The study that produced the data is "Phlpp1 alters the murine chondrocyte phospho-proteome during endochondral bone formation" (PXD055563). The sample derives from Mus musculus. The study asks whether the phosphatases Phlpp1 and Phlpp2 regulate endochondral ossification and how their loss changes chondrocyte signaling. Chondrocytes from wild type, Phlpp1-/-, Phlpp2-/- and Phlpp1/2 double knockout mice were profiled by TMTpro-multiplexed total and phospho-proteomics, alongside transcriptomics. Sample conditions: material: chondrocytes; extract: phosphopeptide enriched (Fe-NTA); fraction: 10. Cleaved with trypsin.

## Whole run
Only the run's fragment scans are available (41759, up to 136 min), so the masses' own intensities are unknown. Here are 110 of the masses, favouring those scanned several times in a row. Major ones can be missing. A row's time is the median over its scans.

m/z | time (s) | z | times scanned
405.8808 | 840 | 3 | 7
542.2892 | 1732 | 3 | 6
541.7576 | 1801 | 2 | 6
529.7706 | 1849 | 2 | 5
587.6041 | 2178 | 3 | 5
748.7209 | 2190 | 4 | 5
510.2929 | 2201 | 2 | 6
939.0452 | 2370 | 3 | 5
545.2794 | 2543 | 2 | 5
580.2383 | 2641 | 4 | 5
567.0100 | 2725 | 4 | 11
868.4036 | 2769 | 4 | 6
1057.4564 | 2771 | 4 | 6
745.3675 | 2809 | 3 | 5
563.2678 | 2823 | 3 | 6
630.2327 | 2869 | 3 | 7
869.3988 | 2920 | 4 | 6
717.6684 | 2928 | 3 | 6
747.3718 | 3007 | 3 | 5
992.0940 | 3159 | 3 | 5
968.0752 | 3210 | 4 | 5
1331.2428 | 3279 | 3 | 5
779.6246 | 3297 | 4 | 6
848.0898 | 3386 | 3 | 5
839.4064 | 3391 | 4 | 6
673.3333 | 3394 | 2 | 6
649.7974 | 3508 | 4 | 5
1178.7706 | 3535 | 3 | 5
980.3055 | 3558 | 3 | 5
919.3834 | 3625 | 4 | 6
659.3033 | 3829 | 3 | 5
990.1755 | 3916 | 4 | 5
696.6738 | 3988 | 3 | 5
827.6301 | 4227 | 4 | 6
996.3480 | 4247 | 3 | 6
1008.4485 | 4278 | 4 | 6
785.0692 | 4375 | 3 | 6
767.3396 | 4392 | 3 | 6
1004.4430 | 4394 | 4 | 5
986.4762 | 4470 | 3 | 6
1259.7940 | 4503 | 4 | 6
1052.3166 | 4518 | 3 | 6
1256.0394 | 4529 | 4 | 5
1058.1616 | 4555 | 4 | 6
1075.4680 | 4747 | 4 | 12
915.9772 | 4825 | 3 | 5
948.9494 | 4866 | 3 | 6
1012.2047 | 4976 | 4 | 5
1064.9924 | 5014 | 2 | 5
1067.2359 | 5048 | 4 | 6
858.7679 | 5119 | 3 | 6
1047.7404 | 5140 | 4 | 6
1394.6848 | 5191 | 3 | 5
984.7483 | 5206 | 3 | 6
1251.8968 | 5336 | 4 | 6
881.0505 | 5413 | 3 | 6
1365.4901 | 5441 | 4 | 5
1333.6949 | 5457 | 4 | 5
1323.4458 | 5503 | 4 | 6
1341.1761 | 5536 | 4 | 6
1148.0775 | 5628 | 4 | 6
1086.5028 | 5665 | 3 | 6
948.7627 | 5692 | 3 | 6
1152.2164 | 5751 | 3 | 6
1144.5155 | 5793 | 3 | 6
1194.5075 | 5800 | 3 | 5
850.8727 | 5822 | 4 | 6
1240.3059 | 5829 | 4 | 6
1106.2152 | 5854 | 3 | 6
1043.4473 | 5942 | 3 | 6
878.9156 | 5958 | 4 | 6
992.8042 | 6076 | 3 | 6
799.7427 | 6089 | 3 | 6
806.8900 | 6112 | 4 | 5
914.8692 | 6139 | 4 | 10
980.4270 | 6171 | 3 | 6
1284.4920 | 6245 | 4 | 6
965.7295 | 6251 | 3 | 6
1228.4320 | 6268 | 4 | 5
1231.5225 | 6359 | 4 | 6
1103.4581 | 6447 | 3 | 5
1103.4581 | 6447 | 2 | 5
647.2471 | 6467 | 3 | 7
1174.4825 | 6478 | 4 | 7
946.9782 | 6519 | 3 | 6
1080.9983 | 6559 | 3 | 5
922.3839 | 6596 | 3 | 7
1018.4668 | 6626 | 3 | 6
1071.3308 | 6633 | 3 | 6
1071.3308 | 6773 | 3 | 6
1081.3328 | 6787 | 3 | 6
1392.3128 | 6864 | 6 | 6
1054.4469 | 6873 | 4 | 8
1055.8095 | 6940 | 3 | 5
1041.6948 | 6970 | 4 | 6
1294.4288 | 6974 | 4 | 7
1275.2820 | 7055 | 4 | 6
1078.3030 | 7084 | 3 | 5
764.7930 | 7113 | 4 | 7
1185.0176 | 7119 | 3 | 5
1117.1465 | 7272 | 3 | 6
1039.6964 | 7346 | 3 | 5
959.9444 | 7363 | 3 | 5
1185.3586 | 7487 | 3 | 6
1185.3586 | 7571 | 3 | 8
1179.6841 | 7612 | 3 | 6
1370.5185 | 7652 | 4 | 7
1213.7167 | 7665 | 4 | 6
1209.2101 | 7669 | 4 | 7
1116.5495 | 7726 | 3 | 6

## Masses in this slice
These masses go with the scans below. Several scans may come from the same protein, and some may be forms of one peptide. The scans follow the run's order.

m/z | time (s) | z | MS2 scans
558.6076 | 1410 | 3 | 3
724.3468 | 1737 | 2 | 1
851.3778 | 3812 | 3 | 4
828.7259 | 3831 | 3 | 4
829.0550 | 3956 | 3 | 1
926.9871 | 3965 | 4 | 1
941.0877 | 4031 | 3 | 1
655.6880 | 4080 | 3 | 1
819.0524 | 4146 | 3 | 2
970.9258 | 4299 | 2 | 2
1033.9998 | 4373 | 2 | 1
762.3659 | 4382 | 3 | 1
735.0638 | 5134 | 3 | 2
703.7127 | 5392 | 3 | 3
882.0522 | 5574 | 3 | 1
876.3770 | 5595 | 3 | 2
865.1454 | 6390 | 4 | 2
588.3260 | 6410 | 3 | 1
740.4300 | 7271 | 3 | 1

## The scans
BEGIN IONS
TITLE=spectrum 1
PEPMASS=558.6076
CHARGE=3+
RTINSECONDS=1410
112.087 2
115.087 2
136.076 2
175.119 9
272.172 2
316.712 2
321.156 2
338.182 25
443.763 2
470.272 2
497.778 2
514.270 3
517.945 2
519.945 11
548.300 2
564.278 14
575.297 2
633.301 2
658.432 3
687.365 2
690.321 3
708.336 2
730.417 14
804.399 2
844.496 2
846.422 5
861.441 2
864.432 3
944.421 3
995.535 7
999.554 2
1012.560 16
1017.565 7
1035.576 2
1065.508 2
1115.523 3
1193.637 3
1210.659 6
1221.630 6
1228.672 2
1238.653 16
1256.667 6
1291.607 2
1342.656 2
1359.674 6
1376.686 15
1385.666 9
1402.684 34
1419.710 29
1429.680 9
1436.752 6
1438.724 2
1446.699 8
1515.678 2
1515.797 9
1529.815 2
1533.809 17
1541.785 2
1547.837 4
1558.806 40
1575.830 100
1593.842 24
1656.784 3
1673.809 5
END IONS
Explained peaks: immonium R-NH3 at 112.087, immonium Y at 136.076, y1 at 175.119, y2-NH3 at 321.156, y2 at 338.182, b5++ at 443.763, y4 at 564.278, y5-H3PO4 at 633.301, y6-H3PO4 at 690.321, b4 at 730.417, y7-H3PO4 at 846.422, b7-H3PO4 at 1012.560, y10-H3PO4 at 1115.523, b9-H3PO4 at 1238.653, prec at 1673.809
Best hit: [TMTpro]-RGPDRGS[Phospho]PEYR
Est. probability: 99%

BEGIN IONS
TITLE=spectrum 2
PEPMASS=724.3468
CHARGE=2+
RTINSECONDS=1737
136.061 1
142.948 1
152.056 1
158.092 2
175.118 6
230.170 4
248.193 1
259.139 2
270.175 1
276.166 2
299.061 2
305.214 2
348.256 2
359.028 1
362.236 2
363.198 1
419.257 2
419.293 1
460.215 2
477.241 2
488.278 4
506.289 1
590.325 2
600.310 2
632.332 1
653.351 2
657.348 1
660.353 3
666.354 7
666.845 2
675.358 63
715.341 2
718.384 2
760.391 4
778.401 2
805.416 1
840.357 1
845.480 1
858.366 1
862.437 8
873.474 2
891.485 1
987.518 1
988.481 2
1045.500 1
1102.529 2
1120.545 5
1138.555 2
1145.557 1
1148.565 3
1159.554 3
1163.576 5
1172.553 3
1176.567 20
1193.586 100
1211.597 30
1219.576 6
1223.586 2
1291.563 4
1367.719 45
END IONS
Explained peaks: y1-NH3 at 158.092, y1 at 175.118, y2-NH3 at 259.139, y2 at 276.166, intact tag at 305.214, b1 at 362.236, y3 at 363.198, b2 at 419.257, y4-NH3 at 460.215, y4 at 477.241, b3-H3PO4 at 488.278, y5 at 590.325, b5-H3PO4 at 632.332, prec-H3PO4++ at 675.358, prec-H2O++ at 715.341, y6 at 718.384, b6-H3PO4 at 760.391, y7 at 805.416, b6-H2O at 840.357, b6 at 858.366, y8 at 862.437, b7-H3PO4 at 873.474, b8-H3PO4 at 987.518, y10-H3PO4 at 988.481
Best hit: [TMTpro]-GGS[Phospho]GSQINSTR
Est. probability: 98%

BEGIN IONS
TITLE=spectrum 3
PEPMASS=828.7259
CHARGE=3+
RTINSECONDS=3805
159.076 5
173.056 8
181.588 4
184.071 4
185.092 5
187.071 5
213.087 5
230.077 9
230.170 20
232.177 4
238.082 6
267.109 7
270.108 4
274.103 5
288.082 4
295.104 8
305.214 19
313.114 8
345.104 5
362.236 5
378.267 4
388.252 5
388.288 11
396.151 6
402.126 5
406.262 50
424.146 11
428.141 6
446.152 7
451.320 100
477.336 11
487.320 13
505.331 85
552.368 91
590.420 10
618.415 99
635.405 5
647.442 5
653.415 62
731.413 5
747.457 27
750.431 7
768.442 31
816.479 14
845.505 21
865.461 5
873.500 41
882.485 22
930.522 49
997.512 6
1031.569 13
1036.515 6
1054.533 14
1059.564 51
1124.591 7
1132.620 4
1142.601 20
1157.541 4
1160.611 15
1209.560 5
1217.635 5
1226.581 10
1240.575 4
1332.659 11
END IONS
Explained peaks: TG internal at 159.076, GD internal at 173.056, GE internal at 187.071, DN internal at 230.077, TGD internal at 274.103, DGD internal at 288.082, intact tag at 305.214, DND internal at 345.104, a1 at 378.267, DGDN internal at 402.126, b1 at 406.262, DNDT internal at 446.152, y1 at 451.320, a2 at 477.336, b2-H2O at 487.320, b2 at 505.331, y2 at 552.368, a3 at 590.420, b3 at 618.415, y3-H2O at 635.405, y3 at 653.415, b4 at 747.457, y4-H2O at 750.431, y4 at 768.442, b5-H3PO4 at 816.479, y5-NH3 at 865.461, b6-H3PO4 at 873.500, y5 at 882.485, b7-H3PO4 at 930.522, y6 at 997.512, y7-H2O at 1036.515, y7 at 1054.533, b8-H3PO4 at 1059.564, b8 at 1157.541, b9-H3PO4 at 1160.611, y9-NH3 at 1209.560, b10-H3PO4 at 1217.635, y9 at 1226.581, b9-H2O at 1240.575, b11-H3PO4 at 1332.659
Best hit: [TMTpro]-TVLES[Phospho]GGETGDGDNDTTK[TMTpro]
Est. probability: 99%

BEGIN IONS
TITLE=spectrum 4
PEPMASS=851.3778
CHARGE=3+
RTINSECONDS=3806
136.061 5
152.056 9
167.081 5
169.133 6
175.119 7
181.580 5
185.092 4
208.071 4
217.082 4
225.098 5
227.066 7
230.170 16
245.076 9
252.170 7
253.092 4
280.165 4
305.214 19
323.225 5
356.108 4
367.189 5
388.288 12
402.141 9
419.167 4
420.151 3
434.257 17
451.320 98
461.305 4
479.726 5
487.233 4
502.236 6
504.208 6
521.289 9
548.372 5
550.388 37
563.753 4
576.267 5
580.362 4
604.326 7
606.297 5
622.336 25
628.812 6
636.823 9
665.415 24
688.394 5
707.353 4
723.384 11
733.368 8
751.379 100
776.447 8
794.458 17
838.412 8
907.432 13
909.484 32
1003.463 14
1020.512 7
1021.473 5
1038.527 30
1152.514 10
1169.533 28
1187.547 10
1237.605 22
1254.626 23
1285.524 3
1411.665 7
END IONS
Explained peaks: ES internal at 217.082, ED-H2O internal at 227.066, ED internal at 245.076, intact tag at 305.214, b1 at 434.257, y1 at 451.320, b2 at 521.289, y2 at 550.388, b3-H2O at 604.326, b3 at 622.336, y3 at 665.415, a4 at 723.384, b4-H2O at 733.368, b4 at 751.379, y4-H2O at 776.447, y4 at 794.458, b5 at 838.412, b6-H3PO4 at 907.432, y5 at 909.484, y6-H2O at 1020.512, b7-H3PO4 at 1021.473, y6 at 1038.527
Best hit: [TMTpro]-ESTESS[Phospho]NT[Phospho]TIEDEDVK[TMTpro]
Est. probability: 50%
Other contenders: [TMTpro]-ESTESS[Phospho]NTT[Phospho]IEDEDVK[TMTpro] 35%; [TMTpro]-ESTESSNT[Phospho]T[Phospho]IEDEDVK[TMTpro] 10%

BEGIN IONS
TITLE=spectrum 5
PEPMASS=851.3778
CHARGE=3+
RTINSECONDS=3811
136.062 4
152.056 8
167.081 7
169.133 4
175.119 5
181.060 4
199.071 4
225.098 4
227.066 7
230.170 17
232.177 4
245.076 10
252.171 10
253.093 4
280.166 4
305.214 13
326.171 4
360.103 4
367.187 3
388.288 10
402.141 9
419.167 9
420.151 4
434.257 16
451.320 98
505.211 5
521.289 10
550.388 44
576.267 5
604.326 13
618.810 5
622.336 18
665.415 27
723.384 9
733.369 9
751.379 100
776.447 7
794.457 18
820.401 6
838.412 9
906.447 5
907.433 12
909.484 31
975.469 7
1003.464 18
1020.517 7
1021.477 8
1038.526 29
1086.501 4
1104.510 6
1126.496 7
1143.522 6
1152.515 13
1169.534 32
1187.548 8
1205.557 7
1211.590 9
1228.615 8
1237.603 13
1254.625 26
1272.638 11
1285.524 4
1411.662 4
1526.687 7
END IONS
Explained peaks: ED-H2O internal at 227.066, ED internal at 245.076, intact tag at 305.214, DED internal at 360.103, b1 at 434.257, y1 at 451.320, b2 at 521.289, y2 at 550.388, b3-H2O at 604.326, b3 at 622.336, y3 at 665.415, a4 at 723.384, b4-H2O at 733.369, b4 at 751.379, y4-H2O at 776.447, y4 at 794.457, b5-H2O at 820.401, b5 at 838.412, b6-H3PO4 at 907.433, y5 at 909.484, y6-H2O at 1020.517, b7-H3PO4 at 1021.477, y6 at 1038.526
Best hit: [TMTpro]-ESTESS[Phospho]NT[Phospho]TIEDEDVK[TMTpro]
Est. probability: 50%
Other contenders: [TMTpro]-ESTESS[Phospho]NTT[Phospho]IEDEDVK[TMTpro] 35%; [TMTpro]-ESTESSNT[Phospho]T[Phospho]IEDEDVK[TMTpro] 10%

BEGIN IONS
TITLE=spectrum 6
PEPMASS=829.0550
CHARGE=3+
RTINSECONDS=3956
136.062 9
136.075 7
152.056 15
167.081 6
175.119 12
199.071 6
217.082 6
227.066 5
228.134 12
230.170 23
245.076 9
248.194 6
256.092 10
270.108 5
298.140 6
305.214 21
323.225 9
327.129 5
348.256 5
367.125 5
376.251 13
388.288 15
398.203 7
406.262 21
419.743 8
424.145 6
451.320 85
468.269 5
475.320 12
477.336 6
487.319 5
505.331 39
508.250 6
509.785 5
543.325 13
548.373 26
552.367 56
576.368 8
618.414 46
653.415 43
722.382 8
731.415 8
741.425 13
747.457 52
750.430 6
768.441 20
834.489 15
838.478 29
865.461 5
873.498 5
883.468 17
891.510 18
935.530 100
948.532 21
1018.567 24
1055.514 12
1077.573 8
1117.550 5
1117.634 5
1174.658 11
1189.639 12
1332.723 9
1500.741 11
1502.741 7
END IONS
Compared with scan 3, this peptide measures about 0.99 Da heavier. Shared peaks include that scan's b1, b2, b3, b4, y1, y2, y3 and y4. Moved by the same mass: that scan's y5 to 883.468, y7 to 1055.514.
Explained peaks: ES-H2O internal at 199.071, ES internal at 217.082, intact tag at 305.214, b1 at 406.262, y1 at 451.320, a2 at 477.336, b2-H2O at 487.319, b2 at 505.331, y2 at 552.367, b3 at 618.414, y3 at 653.415, b4 at 747.457, y4-H2O at 750.430, y4 at 768.441, b5 at 834.489, y5-H2O at 865.461, b6-H2O at 873.498, y5 at 883.468, b6 at 891.510, b7 at 948.532, y7 at 1055.514, b8 at 1077.573
Best hit: [TMTpro]-TVLESGGET[Phospho]GDGDN[Deamidated]DTTK[TMTpro]
Est. probability: 90%

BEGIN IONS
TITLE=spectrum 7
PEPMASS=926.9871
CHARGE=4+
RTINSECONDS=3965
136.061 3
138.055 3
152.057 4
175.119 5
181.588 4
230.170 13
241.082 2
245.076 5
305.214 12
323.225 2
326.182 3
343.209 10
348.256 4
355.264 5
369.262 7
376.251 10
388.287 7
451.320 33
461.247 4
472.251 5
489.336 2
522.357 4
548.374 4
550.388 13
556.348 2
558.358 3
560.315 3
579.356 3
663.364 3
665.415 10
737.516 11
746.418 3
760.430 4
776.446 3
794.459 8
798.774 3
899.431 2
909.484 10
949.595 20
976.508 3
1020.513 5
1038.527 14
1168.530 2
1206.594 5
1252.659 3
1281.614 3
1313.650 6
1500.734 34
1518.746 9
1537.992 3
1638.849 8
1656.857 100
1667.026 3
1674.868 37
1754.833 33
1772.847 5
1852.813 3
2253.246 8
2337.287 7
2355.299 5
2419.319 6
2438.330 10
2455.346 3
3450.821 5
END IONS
Explained peaks: intact tag at 305.214, b1++ at 369.262, y1 at 451.320, y2 at 550.388, b7+++ at 556.348, y3 at 665.415, b1 at 737.516, y4-H2O at 776.446, y4 at 794.459, y5 at 909.484, b3 at 949.595, y6-H2O at 1020.513, y6 at 1038.527, y8 at 1252.659, b6 at 1537.992, b7 at 1667.026, b14-H3PO4 at 2355.299
Best hit: [TMTpro]-K[TMTpro]PDGVK[TMTpro]ES[Phospho]TESSNTTIEDEDVK[TMTpro]
Est. probability: 30%
Other contenders: [TMTpro]-K[TMTpro]PDGVK[TMTpro]ESTES[Phospho]SNTTIEDEDVK[TMTpro] 20%; [TMTpro]-K[TMTpro]PDGVK[TMTpro]ESTESS[Phospho]NTTIEDEDVK[TMTpro] 20%; [TMTpro]-K[TMTpro]PDGVK[TMTpro]EST[Phospho]ESSNTTIEDEDVK[TMTpro] 10%

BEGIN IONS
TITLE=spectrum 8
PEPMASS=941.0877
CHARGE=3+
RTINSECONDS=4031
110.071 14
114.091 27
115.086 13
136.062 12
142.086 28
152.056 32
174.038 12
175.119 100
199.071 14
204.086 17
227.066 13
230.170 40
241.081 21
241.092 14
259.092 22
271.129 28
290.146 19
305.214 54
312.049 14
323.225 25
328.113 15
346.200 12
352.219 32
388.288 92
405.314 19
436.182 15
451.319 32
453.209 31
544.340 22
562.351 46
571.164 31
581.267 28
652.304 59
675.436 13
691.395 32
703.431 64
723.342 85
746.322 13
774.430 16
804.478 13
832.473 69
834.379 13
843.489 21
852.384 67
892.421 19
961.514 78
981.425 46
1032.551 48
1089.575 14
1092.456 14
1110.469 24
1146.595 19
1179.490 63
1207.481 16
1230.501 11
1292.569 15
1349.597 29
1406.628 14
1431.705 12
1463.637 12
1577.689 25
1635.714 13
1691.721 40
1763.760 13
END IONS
Explained peaks: a1 at 114.091, b1 at 142.086, y1 at 175.119, EE-H2O internal at 241.081, EE internal at 259.092, b2 at 271.129, y2 at 290.146, intact tag at 305.214, b3++ at 352.219, y3-NH3 at 436.182, y3 at 453.209, EK[TMTpro]-H2O internal at 544.340, EK[TMTpro] internal at 562.351, y4 at 581.267, y5 at 652.304, a3 at 675.436, EK[TMTpro]E internal at 691.395, b3 at 703.431, y6 at 723.342, a4 at 804.478, b4 at 832.473, y7-H2O at 834.379, y7 at 852.384, b5 at 961.514, y8 at 981.425, b6 at 1032.551, b7 at 1089.575, y9-H2O at 1092.456, y9 at 1110.469, b8 at 1146.595, y10-H3PO4 at 1179.490, y11-H3PO4 at 1292.569, y12-H3PO4 at 1349.597, y13-H3PO4 at 1406.628, b13 at 1431.705, y14-H3PO4 at 1463.637, y16-H3PO4 at 1577.689, y18-H3PO4 at 1691.721
Best hit: [Acetyl]-VEK[TMTpro]EEAGGGGGGGIS[Phospho]EEEAAQYDR
Est. probability: 99%

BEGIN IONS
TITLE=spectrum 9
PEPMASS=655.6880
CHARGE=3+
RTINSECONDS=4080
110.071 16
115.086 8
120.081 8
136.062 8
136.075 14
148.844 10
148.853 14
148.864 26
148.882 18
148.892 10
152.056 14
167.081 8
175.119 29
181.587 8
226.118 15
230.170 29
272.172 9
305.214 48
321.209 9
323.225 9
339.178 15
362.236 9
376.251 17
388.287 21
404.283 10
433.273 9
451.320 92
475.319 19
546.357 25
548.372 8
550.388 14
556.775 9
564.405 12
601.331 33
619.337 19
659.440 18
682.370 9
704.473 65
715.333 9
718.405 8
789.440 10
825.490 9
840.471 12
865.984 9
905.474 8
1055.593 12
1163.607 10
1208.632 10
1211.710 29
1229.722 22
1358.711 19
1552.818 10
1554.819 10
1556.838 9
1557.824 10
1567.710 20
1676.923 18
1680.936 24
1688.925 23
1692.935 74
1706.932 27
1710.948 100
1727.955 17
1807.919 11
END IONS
Explained peaks: intact tag at 305.214, b1 at 376.251, b2 at 433.273, y1 at 451.320, b3 at 546.357, b4 at 659.440, y3 at 704.473, b9-H3PO4 at 1163.607, y8-H3PO4 at 1208.632
Best hit: [TMTpro]-AGLLTSC[Carbamidomethyl]SS[Phospho]PRK[TMTpro]
Est. probability: 85%
Other contenders: [TMTpro]-AGLLTSC[Carbamidomethyl]S[Phospho]SPRK[TMTpro] 5%

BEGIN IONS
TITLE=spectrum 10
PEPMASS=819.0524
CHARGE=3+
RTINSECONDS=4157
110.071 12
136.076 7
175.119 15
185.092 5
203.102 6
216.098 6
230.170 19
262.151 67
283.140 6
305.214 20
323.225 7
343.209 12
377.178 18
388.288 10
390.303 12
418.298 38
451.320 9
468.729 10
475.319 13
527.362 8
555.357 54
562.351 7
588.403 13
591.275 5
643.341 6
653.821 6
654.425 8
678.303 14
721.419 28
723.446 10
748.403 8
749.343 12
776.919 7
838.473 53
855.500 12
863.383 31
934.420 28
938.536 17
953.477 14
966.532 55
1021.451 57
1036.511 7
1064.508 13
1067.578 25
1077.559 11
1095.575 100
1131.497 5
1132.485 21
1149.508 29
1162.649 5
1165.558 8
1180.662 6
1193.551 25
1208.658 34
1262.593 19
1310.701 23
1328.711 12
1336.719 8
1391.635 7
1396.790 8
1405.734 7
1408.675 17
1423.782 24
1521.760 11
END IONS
Explained peaks: immonium H at 110.071, y1 at 175.119, QS internal at 216.098, y2 at 262.151, intact tag at 305.214, y3 at 377.178, a1 at 390.303, b1 at 418.298, b5++ at 468.729, a2 at 527.362, b2 at 555.357, y5 at 591.275, b8++ at 653.821, b3 at 654.425, y6 at 678.303, b4-H3PO4 at 723.446, y7 at 749.343, b5-H3PO4 at 838.473, y8 at 863.383, y9 at 934.420, b6-H3PO4 at 966.532, y10 at 1021.451, a6 at 1036.511, b6 at 1064.508, b7-H3PO4 at 1095.575, y11-H2O at 1131.497, y11-NH3 at 1132.485, y11 at 1149.508, a7 at 1165.558, b7 at 1193.551, b8-H3PO4 at 1208.658, y12 at 1262.593, b9-H3PO4 at 1336.719, y13 at 1391.635
Best hit: [TMTpro]-IHVS[Phospho]DQELQSANASVDDSR
Est. probability: 99%

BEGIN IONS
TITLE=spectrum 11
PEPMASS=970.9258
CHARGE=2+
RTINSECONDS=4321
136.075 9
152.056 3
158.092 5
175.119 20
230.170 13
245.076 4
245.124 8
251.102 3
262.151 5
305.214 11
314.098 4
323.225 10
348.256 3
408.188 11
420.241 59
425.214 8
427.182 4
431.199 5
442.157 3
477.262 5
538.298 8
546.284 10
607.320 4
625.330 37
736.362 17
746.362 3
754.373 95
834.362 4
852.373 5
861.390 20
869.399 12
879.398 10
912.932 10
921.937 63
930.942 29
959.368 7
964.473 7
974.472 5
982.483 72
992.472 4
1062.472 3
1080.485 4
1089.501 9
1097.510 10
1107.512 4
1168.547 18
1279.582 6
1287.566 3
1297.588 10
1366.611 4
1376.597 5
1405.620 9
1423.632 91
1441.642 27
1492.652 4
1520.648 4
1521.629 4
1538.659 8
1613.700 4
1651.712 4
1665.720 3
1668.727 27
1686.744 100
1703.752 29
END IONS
Explained peaks: immonium Y at 136.075, y1-NH3 at 158.092, y1 at 175.119, DE internal at 245.076, y2-NH3 at 245.124, YS internal at 251.102, y2 at 262.151, intact tag at 305.214, y3-NH3 at 408.188, b1 at 420.241, y3 at 425.214, b2 at 477.262, y4 at 538.298, b3-H3PO4 at 546.284, y5-H2O at 607.320, y5 at 625.330, y6-H2O at 736.362, b5-H3PO4 at 746.362, y6 at 754.373, y7-NH3 at 852.373, b6-H3PO4 at 861.390, y7 at 869.399, prec-H3PO4++ at 921.937, b6 at 959.368, y8-H2O at 964.473, b7-H3PO4 at 974.472, y8 at 982.483, y9-NH3 at 1080.485, b8-H3PO4 at 1089.501, y9 at 1097.510, y10 at 1168.547, y11-H2O at 1279.582, y11 at 1297.588, y12-H3PO4 at 1366.611, y13-H3PO4 at 1423.632
Best hit: [TMTpro]-N[Deamidated]GS[Phospho]EADIDESLYSR
Est. probability: 90%

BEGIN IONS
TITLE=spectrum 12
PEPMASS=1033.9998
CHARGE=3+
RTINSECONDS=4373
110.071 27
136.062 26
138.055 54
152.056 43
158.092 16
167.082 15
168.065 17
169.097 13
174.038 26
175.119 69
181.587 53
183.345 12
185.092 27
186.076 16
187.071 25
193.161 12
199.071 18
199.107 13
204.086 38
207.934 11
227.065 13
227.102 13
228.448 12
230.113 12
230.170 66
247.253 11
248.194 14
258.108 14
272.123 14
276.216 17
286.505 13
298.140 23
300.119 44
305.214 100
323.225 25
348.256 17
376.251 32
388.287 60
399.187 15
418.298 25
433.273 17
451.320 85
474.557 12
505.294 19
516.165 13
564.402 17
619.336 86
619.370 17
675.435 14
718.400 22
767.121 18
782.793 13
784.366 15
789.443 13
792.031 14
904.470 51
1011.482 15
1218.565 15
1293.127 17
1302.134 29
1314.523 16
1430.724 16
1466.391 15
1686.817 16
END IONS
Explained peaks: no assignments
Best hit: no confident match

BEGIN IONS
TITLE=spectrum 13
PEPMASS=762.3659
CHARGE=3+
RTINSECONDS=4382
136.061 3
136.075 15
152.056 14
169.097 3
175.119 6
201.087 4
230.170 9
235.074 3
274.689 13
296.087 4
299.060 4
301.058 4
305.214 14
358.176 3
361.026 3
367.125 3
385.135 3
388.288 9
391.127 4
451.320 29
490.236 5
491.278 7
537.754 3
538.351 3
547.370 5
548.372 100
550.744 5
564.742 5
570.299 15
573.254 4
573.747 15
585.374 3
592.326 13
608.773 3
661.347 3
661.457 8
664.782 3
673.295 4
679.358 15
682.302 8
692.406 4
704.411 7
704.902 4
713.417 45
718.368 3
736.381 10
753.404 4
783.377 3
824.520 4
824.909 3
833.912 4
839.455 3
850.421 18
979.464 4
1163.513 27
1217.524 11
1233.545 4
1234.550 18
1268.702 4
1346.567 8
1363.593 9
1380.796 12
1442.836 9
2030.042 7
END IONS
Explained peaks: immonium Y at 136.075, AE internal at 201.087, y2++ at 274.689, intact tag at 305.214, y1 at 451.320, b2 at 491.278, y2 at 548.372, b3 at 592.326, b4-H2O at 661.347, y3 at 661.457, b4 at 679.358, b5-H2O at 718.368, b5 at 736.381, y4 at 824.520, b6 at 850.421, b7 at 979.464, b9-H3PO4 at 1163.513, b10-H3PO4 at 1234.550, b11-H3PO4 at 1363.593
Best hit: [TMTpro]-GETSGNES[Phospho]DAEYLPK[TMTpro]
Est. probability: 99%

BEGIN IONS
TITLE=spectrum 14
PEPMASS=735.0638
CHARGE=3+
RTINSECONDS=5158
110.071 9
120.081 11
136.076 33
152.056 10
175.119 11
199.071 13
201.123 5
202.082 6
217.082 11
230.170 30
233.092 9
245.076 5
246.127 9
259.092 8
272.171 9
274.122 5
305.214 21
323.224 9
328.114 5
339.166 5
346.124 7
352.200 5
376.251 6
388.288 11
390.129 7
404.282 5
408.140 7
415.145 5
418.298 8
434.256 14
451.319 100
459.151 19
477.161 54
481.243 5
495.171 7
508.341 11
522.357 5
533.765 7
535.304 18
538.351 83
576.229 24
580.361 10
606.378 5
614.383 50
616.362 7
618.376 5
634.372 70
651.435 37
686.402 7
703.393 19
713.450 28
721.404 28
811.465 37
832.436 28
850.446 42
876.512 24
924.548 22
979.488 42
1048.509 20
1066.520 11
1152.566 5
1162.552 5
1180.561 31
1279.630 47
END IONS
Explained peaks: SE-H2O internal at 199.071, TV internal at 201.123, SN internal at 202.082, SE internal at 217.082, LC[Carbamidomethyl]-CO internal at 246.127, EE internal at 259.092, LC[Carbamidomethyl] internal at 274.122, intact tag at 305.214, SEE-H2O internal at 328.114, SEE internal at 346.124, b1 at 434.256, y1 at 451.319, b2 at 535.304, y2 at 538.351, a3 at 606.378, b3-H2O at 616.362, b3 at 634.372, y3 at 651.435, b4-H2O at 703.393, b4 at 721.404, y4 at 811.465, b5-H2O at 832.436, b5 at 850.446, y5 at 924.548, b6 at 979.488, b7-H2O at 1048.509, b7 at 1066.520, a8 at 1152.566, b8-H2O at 1162.552, b8 at 1180.561, b9 at 1279.630
Best hit: [TMTpro]-ETVSEESNVLC[Carbamidomethyl]LSK[TMTpro]
Est. probability: 99%

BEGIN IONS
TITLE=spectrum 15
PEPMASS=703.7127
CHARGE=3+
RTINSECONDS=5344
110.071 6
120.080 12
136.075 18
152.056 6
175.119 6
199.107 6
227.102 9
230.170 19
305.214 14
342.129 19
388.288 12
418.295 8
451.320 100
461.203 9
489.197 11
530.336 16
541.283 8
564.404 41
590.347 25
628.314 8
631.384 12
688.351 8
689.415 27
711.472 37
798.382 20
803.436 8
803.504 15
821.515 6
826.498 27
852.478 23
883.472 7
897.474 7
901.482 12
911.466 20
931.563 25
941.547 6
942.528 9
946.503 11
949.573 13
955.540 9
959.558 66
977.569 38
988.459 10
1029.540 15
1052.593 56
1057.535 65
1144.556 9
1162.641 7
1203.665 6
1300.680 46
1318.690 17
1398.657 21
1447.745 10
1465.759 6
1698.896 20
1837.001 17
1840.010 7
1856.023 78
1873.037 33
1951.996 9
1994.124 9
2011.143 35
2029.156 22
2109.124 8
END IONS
Explained peaks: immonium F at 120.080, PE-CO internal at 199.107, PE internal at 227.102, intact tag at 305.214, PED internal at 342.129, y1 at 451.320, PEDF internal at 489.197, b2-H3PO4 at 530.336, y2 at 564.404, b2 at 628.314, b3-H3PO4 at 631.384, y3 at 711.472, b4-H2O at 798.382, y4 at 826.498, b5-H2O at 911.466, y5 at 955.540, b6-H3PO4 at 959.558, a6 at 1029.540, y6 at 1052.593, b6 at 1057.535, y7-H2O at 1162.641, b9-H3PO4 at 1300.680, b9 at 1398.657, b10-H3PO4 at 1447.745, prec at 2109.124
Best hit: [TMTpro]-RS[Phospho]TSLQPEDFIK[TMTpro]
Est. probability: 95%

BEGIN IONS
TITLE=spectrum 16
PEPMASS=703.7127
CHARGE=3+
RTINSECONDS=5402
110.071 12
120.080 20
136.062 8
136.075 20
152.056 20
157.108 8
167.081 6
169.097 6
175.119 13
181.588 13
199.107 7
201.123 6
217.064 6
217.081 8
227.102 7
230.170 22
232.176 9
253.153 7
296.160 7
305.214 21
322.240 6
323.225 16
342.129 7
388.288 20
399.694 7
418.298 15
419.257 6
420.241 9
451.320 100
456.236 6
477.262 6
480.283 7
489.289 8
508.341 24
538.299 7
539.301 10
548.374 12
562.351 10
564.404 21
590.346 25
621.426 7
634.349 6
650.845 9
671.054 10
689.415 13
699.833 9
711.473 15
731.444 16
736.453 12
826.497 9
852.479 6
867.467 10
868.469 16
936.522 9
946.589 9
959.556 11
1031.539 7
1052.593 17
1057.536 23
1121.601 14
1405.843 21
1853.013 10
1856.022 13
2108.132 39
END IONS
Same precursor as scan 15. A modification may sit on another residue here, which would move the fragments between the two sites. Recurring here: scan 15's b6, y1, y2, y3, y4 and y6.
Explained peaks: immonium F at 120.080, intact tag at 305.214, PED internal at 342.129, b4-H2O++ at 399.694, y1 at 451.320, b5-H2O++ at 456.236, b6-H3PO4++ at 480.283, y2 at 564.404, b9-H3PO4++ at 650.845, prec-H3PO4+++ at 671.054, b9++ at 699.833, y3 at 711.473, y4 at 826.497, b6-H3PO4 at 959.556, y6 at 1052.593, b6 at 1057.536
Best hit: [TMTpro]-RSTS[Phospho]LQPEDFIK[TMTpro]
Est. probability: 55%
Other contenders: [TMTpro]-RST[Phospho]SLQPEDFIK[TMTpro] 20%; [TMTpro]-RS[Phospho]TSLQPEDFIK[TMTpro] 15%

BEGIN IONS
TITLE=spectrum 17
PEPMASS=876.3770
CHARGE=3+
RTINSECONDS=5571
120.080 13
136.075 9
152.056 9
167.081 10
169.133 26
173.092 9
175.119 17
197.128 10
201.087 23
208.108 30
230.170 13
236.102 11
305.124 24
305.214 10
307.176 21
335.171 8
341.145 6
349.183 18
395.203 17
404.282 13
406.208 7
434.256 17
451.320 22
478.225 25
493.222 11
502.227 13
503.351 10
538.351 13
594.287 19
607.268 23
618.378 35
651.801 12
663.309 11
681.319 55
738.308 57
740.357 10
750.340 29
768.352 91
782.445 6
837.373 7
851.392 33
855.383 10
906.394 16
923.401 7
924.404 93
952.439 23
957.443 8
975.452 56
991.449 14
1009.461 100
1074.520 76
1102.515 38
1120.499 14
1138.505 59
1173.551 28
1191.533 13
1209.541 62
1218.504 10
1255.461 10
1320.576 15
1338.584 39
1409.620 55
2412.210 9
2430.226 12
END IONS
Explained peaks: PV-CO internal at 169.133, AE-CO internal at 173.092, y1 at 175.119, PV internal at 197.128, AE internal at 201.087, intact tag at 305.214, y3 at 349.183, b1 at 434.256, y4 at 478.225, b2 at 594.287, y5 at 607.268, b3-H2O at 663.309, b3 at 681.319, y6 at 738.308, a4 at 740.357, b4-H2O at 750.340, b4 at 768.352, b5-H2O at 837.373, y7 at 851.392, b5 at 855.383, b6-H3PO4 at 924.404, y8 at 952.439, y9-H2O at 991.449, y9 at 1009.461, y10-H2O at 1120.499, y10 at 1138.505, y11-H2O at 1191.533, y11 at 1209.541, b8 at 1218.504, y12-H2O at 1320.576, y12 at 1338.584, y13 at 1409.620
Best hit: [TMTpro]-EC[Carbamidomethyl]SSSS[Phospho]PVAEAEGTIMEESSR
Est. probability: 98%

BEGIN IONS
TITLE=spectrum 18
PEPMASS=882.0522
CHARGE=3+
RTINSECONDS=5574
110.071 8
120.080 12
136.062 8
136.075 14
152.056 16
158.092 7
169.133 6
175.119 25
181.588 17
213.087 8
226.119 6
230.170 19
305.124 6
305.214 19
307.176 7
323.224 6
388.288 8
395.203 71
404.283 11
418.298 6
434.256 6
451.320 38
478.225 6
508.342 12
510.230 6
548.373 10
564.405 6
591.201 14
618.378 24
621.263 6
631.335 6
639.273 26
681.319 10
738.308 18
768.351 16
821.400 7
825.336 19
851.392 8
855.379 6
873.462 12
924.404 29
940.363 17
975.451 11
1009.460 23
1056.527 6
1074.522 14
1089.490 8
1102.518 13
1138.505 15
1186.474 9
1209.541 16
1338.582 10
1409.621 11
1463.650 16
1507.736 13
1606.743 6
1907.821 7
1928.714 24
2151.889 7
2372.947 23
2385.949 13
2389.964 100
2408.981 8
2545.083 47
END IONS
Explained peaks: y1-NH3 at 158.092, y1 at 175.119, intact tag at 305.214, b1 at 434.256, y4 at 478.225, b3 at 681.319, y6 at 738.308, b4 at 768.351, y7 at 851.392, b5 at 855.379, b6-H3PO4 at 924.404, y9 at 1009.460, y10 at 1138.505, y11 at 1209.541, y12 at 1338.582, y13 at 1409.621
Best hit: [TMTpro]-EC[Carbamidomethyl]SSSS[Phospho]P[Oxidation]VAEAEGTIMEESSR as its M+1 isotope
Est. probability: 70%

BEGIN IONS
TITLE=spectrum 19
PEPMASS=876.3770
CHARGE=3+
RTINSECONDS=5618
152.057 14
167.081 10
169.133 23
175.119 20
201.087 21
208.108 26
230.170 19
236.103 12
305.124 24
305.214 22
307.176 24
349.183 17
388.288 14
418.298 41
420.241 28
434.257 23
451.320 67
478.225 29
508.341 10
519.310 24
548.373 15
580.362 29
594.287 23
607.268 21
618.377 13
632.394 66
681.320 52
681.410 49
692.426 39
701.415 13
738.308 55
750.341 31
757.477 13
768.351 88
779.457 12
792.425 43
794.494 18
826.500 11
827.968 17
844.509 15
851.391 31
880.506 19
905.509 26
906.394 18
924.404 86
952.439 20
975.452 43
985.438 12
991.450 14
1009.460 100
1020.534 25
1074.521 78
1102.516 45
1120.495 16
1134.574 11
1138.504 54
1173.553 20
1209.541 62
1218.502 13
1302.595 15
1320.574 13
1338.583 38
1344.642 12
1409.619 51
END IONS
Same precursor as scan 17. Recurring here: scan 17's y6, y7, y8, y9, y10, y11, y12 and y13.
Explained peaks: y1 at 175.119, AE internal at 201.087, intact tag at 305.214, y3 at 349.183, b1 at 434.257, y4 at 478.225, b2 at 594.287, y5 at 607.268, b3 at 681.320, y6 at 738.308, b4-H2O at 750.341, b4 at 768.351, y7 at 851.391, b6-H3PO4 at 924.404, y8 at 952.439, y9-H2O at 991.450, y9 at 1009.460, y10-H2O at 1120.495, y10 at 1138.504, y11 at 1209.541, b8 at 1218.502, y12-H2O at 1320.574, y12 at 1338.583, y13 at 1409.619
Best hit: [TMTpro]-EC[Carbamidomethyl]SSSS[Phospho]PVAEAEGTIMEESSR
Est. probability: 55%
Other contenders: [TMTpro]-EC[Carbamidomethyl]SSS[Phospho]SPVAEAEGTIMEESSR 45%
Likely interfering peptide: [TMTpro]-IPEISIQDM[Oxidation]TAQVTSPSGK[TMTpro], 3+, precursor 876.15. Ions: y1 at 451.320, y2 at 508.341, y4 at 692.426, b4 at 757.477, y5 at 779.457, b5 at 844.509, y6 at 880.506

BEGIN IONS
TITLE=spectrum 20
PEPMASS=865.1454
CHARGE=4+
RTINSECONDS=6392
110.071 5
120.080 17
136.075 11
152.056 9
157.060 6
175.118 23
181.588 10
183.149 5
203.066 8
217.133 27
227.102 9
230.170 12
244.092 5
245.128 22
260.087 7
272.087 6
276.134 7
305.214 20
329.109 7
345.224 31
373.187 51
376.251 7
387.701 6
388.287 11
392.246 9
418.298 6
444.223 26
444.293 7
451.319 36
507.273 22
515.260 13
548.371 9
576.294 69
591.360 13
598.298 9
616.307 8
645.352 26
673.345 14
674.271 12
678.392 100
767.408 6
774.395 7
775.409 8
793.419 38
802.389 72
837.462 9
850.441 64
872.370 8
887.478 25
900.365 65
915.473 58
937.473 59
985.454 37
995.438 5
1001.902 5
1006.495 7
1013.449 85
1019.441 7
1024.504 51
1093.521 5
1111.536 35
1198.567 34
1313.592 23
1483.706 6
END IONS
Explained peaks: immonium F at 120.080, y1 at 175.118, SD internal at 203.066, PF-CO internal at 217.133, PE internal at 227.102, PF internal at 245.128, SDG internal at 260.087, FQ internal at 276.134, intact tag at 305.214, y3 at 345.224, PFQ internal at 373.187, b1 at 392.246, PFQA internal at 444.223, y4 at 444.293, b2 at 507.273, PFQAA internal at 515.260, b3-H3PO4 at 576.294, y5 at 591.360, PFQAAT internal at 616.307, b4-H3PO4 at 673.345, b3 at 674.271, y6 at 678.392, y7-NH3 at 775.409, b5-H3PO4 at 802.389, a5 at 872.370, b5 at 900.365, b6-H3PO4 at 915.473, a6 at 985.454, b6-H2O at 995.438, y10-NH3 at 1006.495, b6 at 1013.449, y11-NH3 at 1093.521
Best hit: [TMTpro]-SDS[Phospho]PEIPFQAATGSSDGLDSSSSGNSFVGLR as its M+1 isotope
Est. probability: 80%
Other contenders: [TMTpro]-SDSPEIPFQAATGSSDGLDS[Phospho]SSSGN[Deamidated]SFVGLR 5%

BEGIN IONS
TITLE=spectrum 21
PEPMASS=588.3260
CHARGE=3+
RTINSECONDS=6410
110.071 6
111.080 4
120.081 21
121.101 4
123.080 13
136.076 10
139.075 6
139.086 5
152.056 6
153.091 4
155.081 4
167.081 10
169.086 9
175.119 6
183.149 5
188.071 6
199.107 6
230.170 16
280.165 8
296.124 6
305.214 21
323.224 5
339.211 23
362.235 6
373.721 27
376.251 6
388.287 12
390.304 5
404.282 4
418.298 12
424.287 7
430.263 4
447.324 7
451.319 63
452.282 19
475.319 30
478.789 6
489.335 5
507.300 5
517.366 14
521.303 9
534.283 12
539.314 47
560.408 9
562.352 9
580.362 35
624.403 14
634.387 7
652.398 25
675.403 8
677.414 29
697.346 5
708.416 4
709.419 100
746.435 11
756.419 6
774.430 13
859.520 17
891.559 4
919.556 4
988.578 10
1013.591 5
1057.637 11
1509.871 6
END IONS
Explained peaks: immonium F at 120.081, GP internal at 155.081, intact tag at 305.214, y3++ at 339.211, y4-H3PO4++ at 373.721, a1 at 424.287, y5-H3PO4++ at 430.263, y1 at 451.319, b1 at 452.282, y6-H3PO4++ at 478.789, y7-H3PO4++ at 507.300, b2-H2O at 521.303, b2 at 539.314, y2-H2O at 562.352, y2 at 580.362, a3 at 624.403, b3-H2O at 634.387, b3 at 652.398, y3 at 677.414, b4 at 709.419, y4-H3PO4 at 746.435, y5-H3PO4 at 859.520, a6 at 891.559, b6 at 919.556, b7-H3PO4 at 988.578, y7-H3PO4 at 1013.591
Best hit: [TMTpro]-FSLGPLS[Phospho]PEK[TMTpro]
Est. probability: 99%

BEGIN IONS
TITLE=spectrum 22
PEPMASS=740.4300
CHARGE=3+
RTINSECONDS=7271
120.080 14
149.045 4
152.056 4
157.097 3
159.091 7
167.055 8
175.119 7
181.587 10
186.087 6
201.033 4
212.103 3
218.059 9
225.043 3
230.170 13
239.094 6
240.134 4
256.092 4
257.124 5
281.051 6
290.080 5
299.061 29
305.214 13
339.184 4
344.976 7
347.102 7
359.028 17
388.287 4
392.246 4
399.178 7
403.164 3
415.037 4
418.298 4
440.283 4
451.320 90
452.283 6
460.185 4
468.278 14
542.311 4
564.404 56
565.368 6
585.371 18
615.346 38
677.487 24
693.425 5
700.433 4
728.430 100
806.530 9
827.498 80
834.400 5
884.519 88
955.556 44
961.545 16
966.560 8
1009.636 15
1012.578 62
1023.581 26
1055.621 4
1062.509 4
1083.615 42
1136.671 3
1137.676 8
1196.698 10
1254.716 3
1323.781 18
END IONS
Explained peaks: immonium F at 120.080, VG internal at 157.097, GAG internal at 186.087, GC[Carbamidomethyl] internal at 218.059, GAGA internal at 257.124, C[Carbamidomethyl]E internal at 290.080, intact tag at 305.214, GC[Carbamidomethyl]E internal at 347.102, C[Carbamidomethyl]EL internal at 403.164, a1 at 440.283, y1 at 451.320, IGC[Carbamidomethyl]E internal at 460.185, b1 at 468.278, y2 at 564.404, b2 at 615.346, y3 at 677.487, a3 at 700.433, b3 at 728.430, y4 at 806.530, b4 at 827.498, b5 at 884.519, b6 at 955.556, y5 at 966.560, b7 at 1012.578, y6 at 1023.581, a8 at 1055.621, b8 at 1083.615, y7 at 1136.671, b9 at 1196.698
Best hit: [TMTpro]-YFLVGAGAIGC[Carbamidomethyl]ELLK[TMTpro]
Est. probability: 99%

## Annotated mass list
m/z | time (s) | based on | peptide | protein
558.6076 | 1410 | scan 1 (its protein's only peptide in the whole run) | [TMTpro]-RGPDRGS[Phospho]PEYR | Cebpd (rests on one peptide)
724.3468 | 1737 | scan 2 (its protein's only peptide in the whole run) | [TMTpro]-GGS[Phospho]GSQINSTR | Zfp36l2 (rests on one peptide)
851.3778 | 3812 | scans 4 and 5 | [TMTpro]-ESTESS[Phospho]NT[Phospho]TIEDEDVK[TMTpro] (site uncertain) | Camk2d (or a close relative)
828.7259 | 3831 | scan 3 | [TMTpro]-TVLES[Phospho]GGETGDGDNDTTK[TMTpro] | Dkc1
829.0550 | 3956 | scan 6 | [TMTpro]-TVLESGGET[Phospho]GDGDN[Deamidated]DTTK[TMTpro] | Dkc1
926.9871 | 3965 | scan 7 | [TMTpro]-K[TMTpro]PDGVK[TMTpro]ES[Phospho]TESSNTTIEDEDVK[TMTpro] (site uncertain) | Camk2d (or a close relative)
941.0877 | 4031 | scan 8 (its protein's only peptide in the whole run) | [Acetyl]-VEK[TMTpro]EEAGGGGGGGIS[Phospho]EEEAAQYDR | Sae1 (rests on one peptide)
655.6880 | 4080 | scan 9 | [TMTpro]-AGLLTSC[Carbamidomethyl]SS[Phospho]PRK[TMTpro] (site uncertain) | Brca1
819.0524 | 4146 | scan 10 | [TMTpro]-IHVS[Phospho]DQELQSANASVDDSR | Uba1
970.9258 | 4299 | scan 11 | [TMTpro]-N[Deamidated]GS[Phospho]EADIDESLYSR | Uba1
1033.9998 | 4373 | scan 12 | unknown | -
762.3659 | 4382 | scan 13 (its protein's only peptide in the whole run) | [TMTpro]-GETSGNES[Phospho]DAEYLPK[TMTpro] | Dennd2c (rests on one peptide)
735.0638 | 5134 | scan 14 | [TMTpro]-ETVSEESNVLC[Carbamidomethyl]LSK[TMTpro] | Eef2
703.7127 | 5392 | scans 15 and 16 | [TMTpro]-RS[Phospho]TSLQPEDFIK[TMTpro] | Brca1
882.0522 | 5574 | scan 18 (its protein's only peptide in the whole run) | [TMTpro]-EC[Carbamidomethyl]SSSS[Phospho]P[Oxidation]VAEAEGTIMEESSR as its M+1 isotope (uncertain) | Ubr2, if the peptide is right (rests on one peptide)
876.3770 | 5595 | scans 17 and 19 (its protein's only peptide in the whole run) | [TMTpro]-EC[Carbamidomethyl]SSSS[Phospho]PVAEAEGTIMEESSR | Ubr2 (rests on one peptide)
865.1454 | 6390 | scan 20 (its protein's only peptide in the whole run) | [TMTpro]-SDS[Phospho]PEIPFQAATGSSDGLDSSSSGNSFVGLR as its M+1 isotope (modification uncertain) | Tp53bp1 (rests on one peptide)
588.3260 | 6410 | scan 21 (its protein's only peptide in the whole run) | [TMTpro]-FSLGPLS[Phospho]PEK[TMTpro] | Psrc1 (rests on one peptide)
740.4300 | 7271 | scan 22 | [TMTpro]-YFLVGAGAIGC[Carbamidomethyl]ELLK[TMTpro] | Uba1 (or a close relative)

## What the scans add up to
- Scans 4, 5 and 7: 2 peptides of Isoform 2 of Calcium/calmodulin-dependent protein kinase type II subunit delta (Camk2d, Q6PHZ2-2). These scans cover residues 323-344 of its 478 residues. Each could also come from a close relative.
- Scans 9, 15 and 16: 2 peptides of Breast cancer type 1 susceptibility protein homolog (Brca1, P48754). These scans cover residues 501-512 and 698-709 of its 1812 residues.
- Scans 10, 11 and 22: 3 peptides of Ubiquitin-like modifier-activating enzyme 1 (Uba1, Q02053). These scans cover residues 44-57, 471-485 and 807-825 of its 1058 residues. 1 of the peptides could also come from a close relative.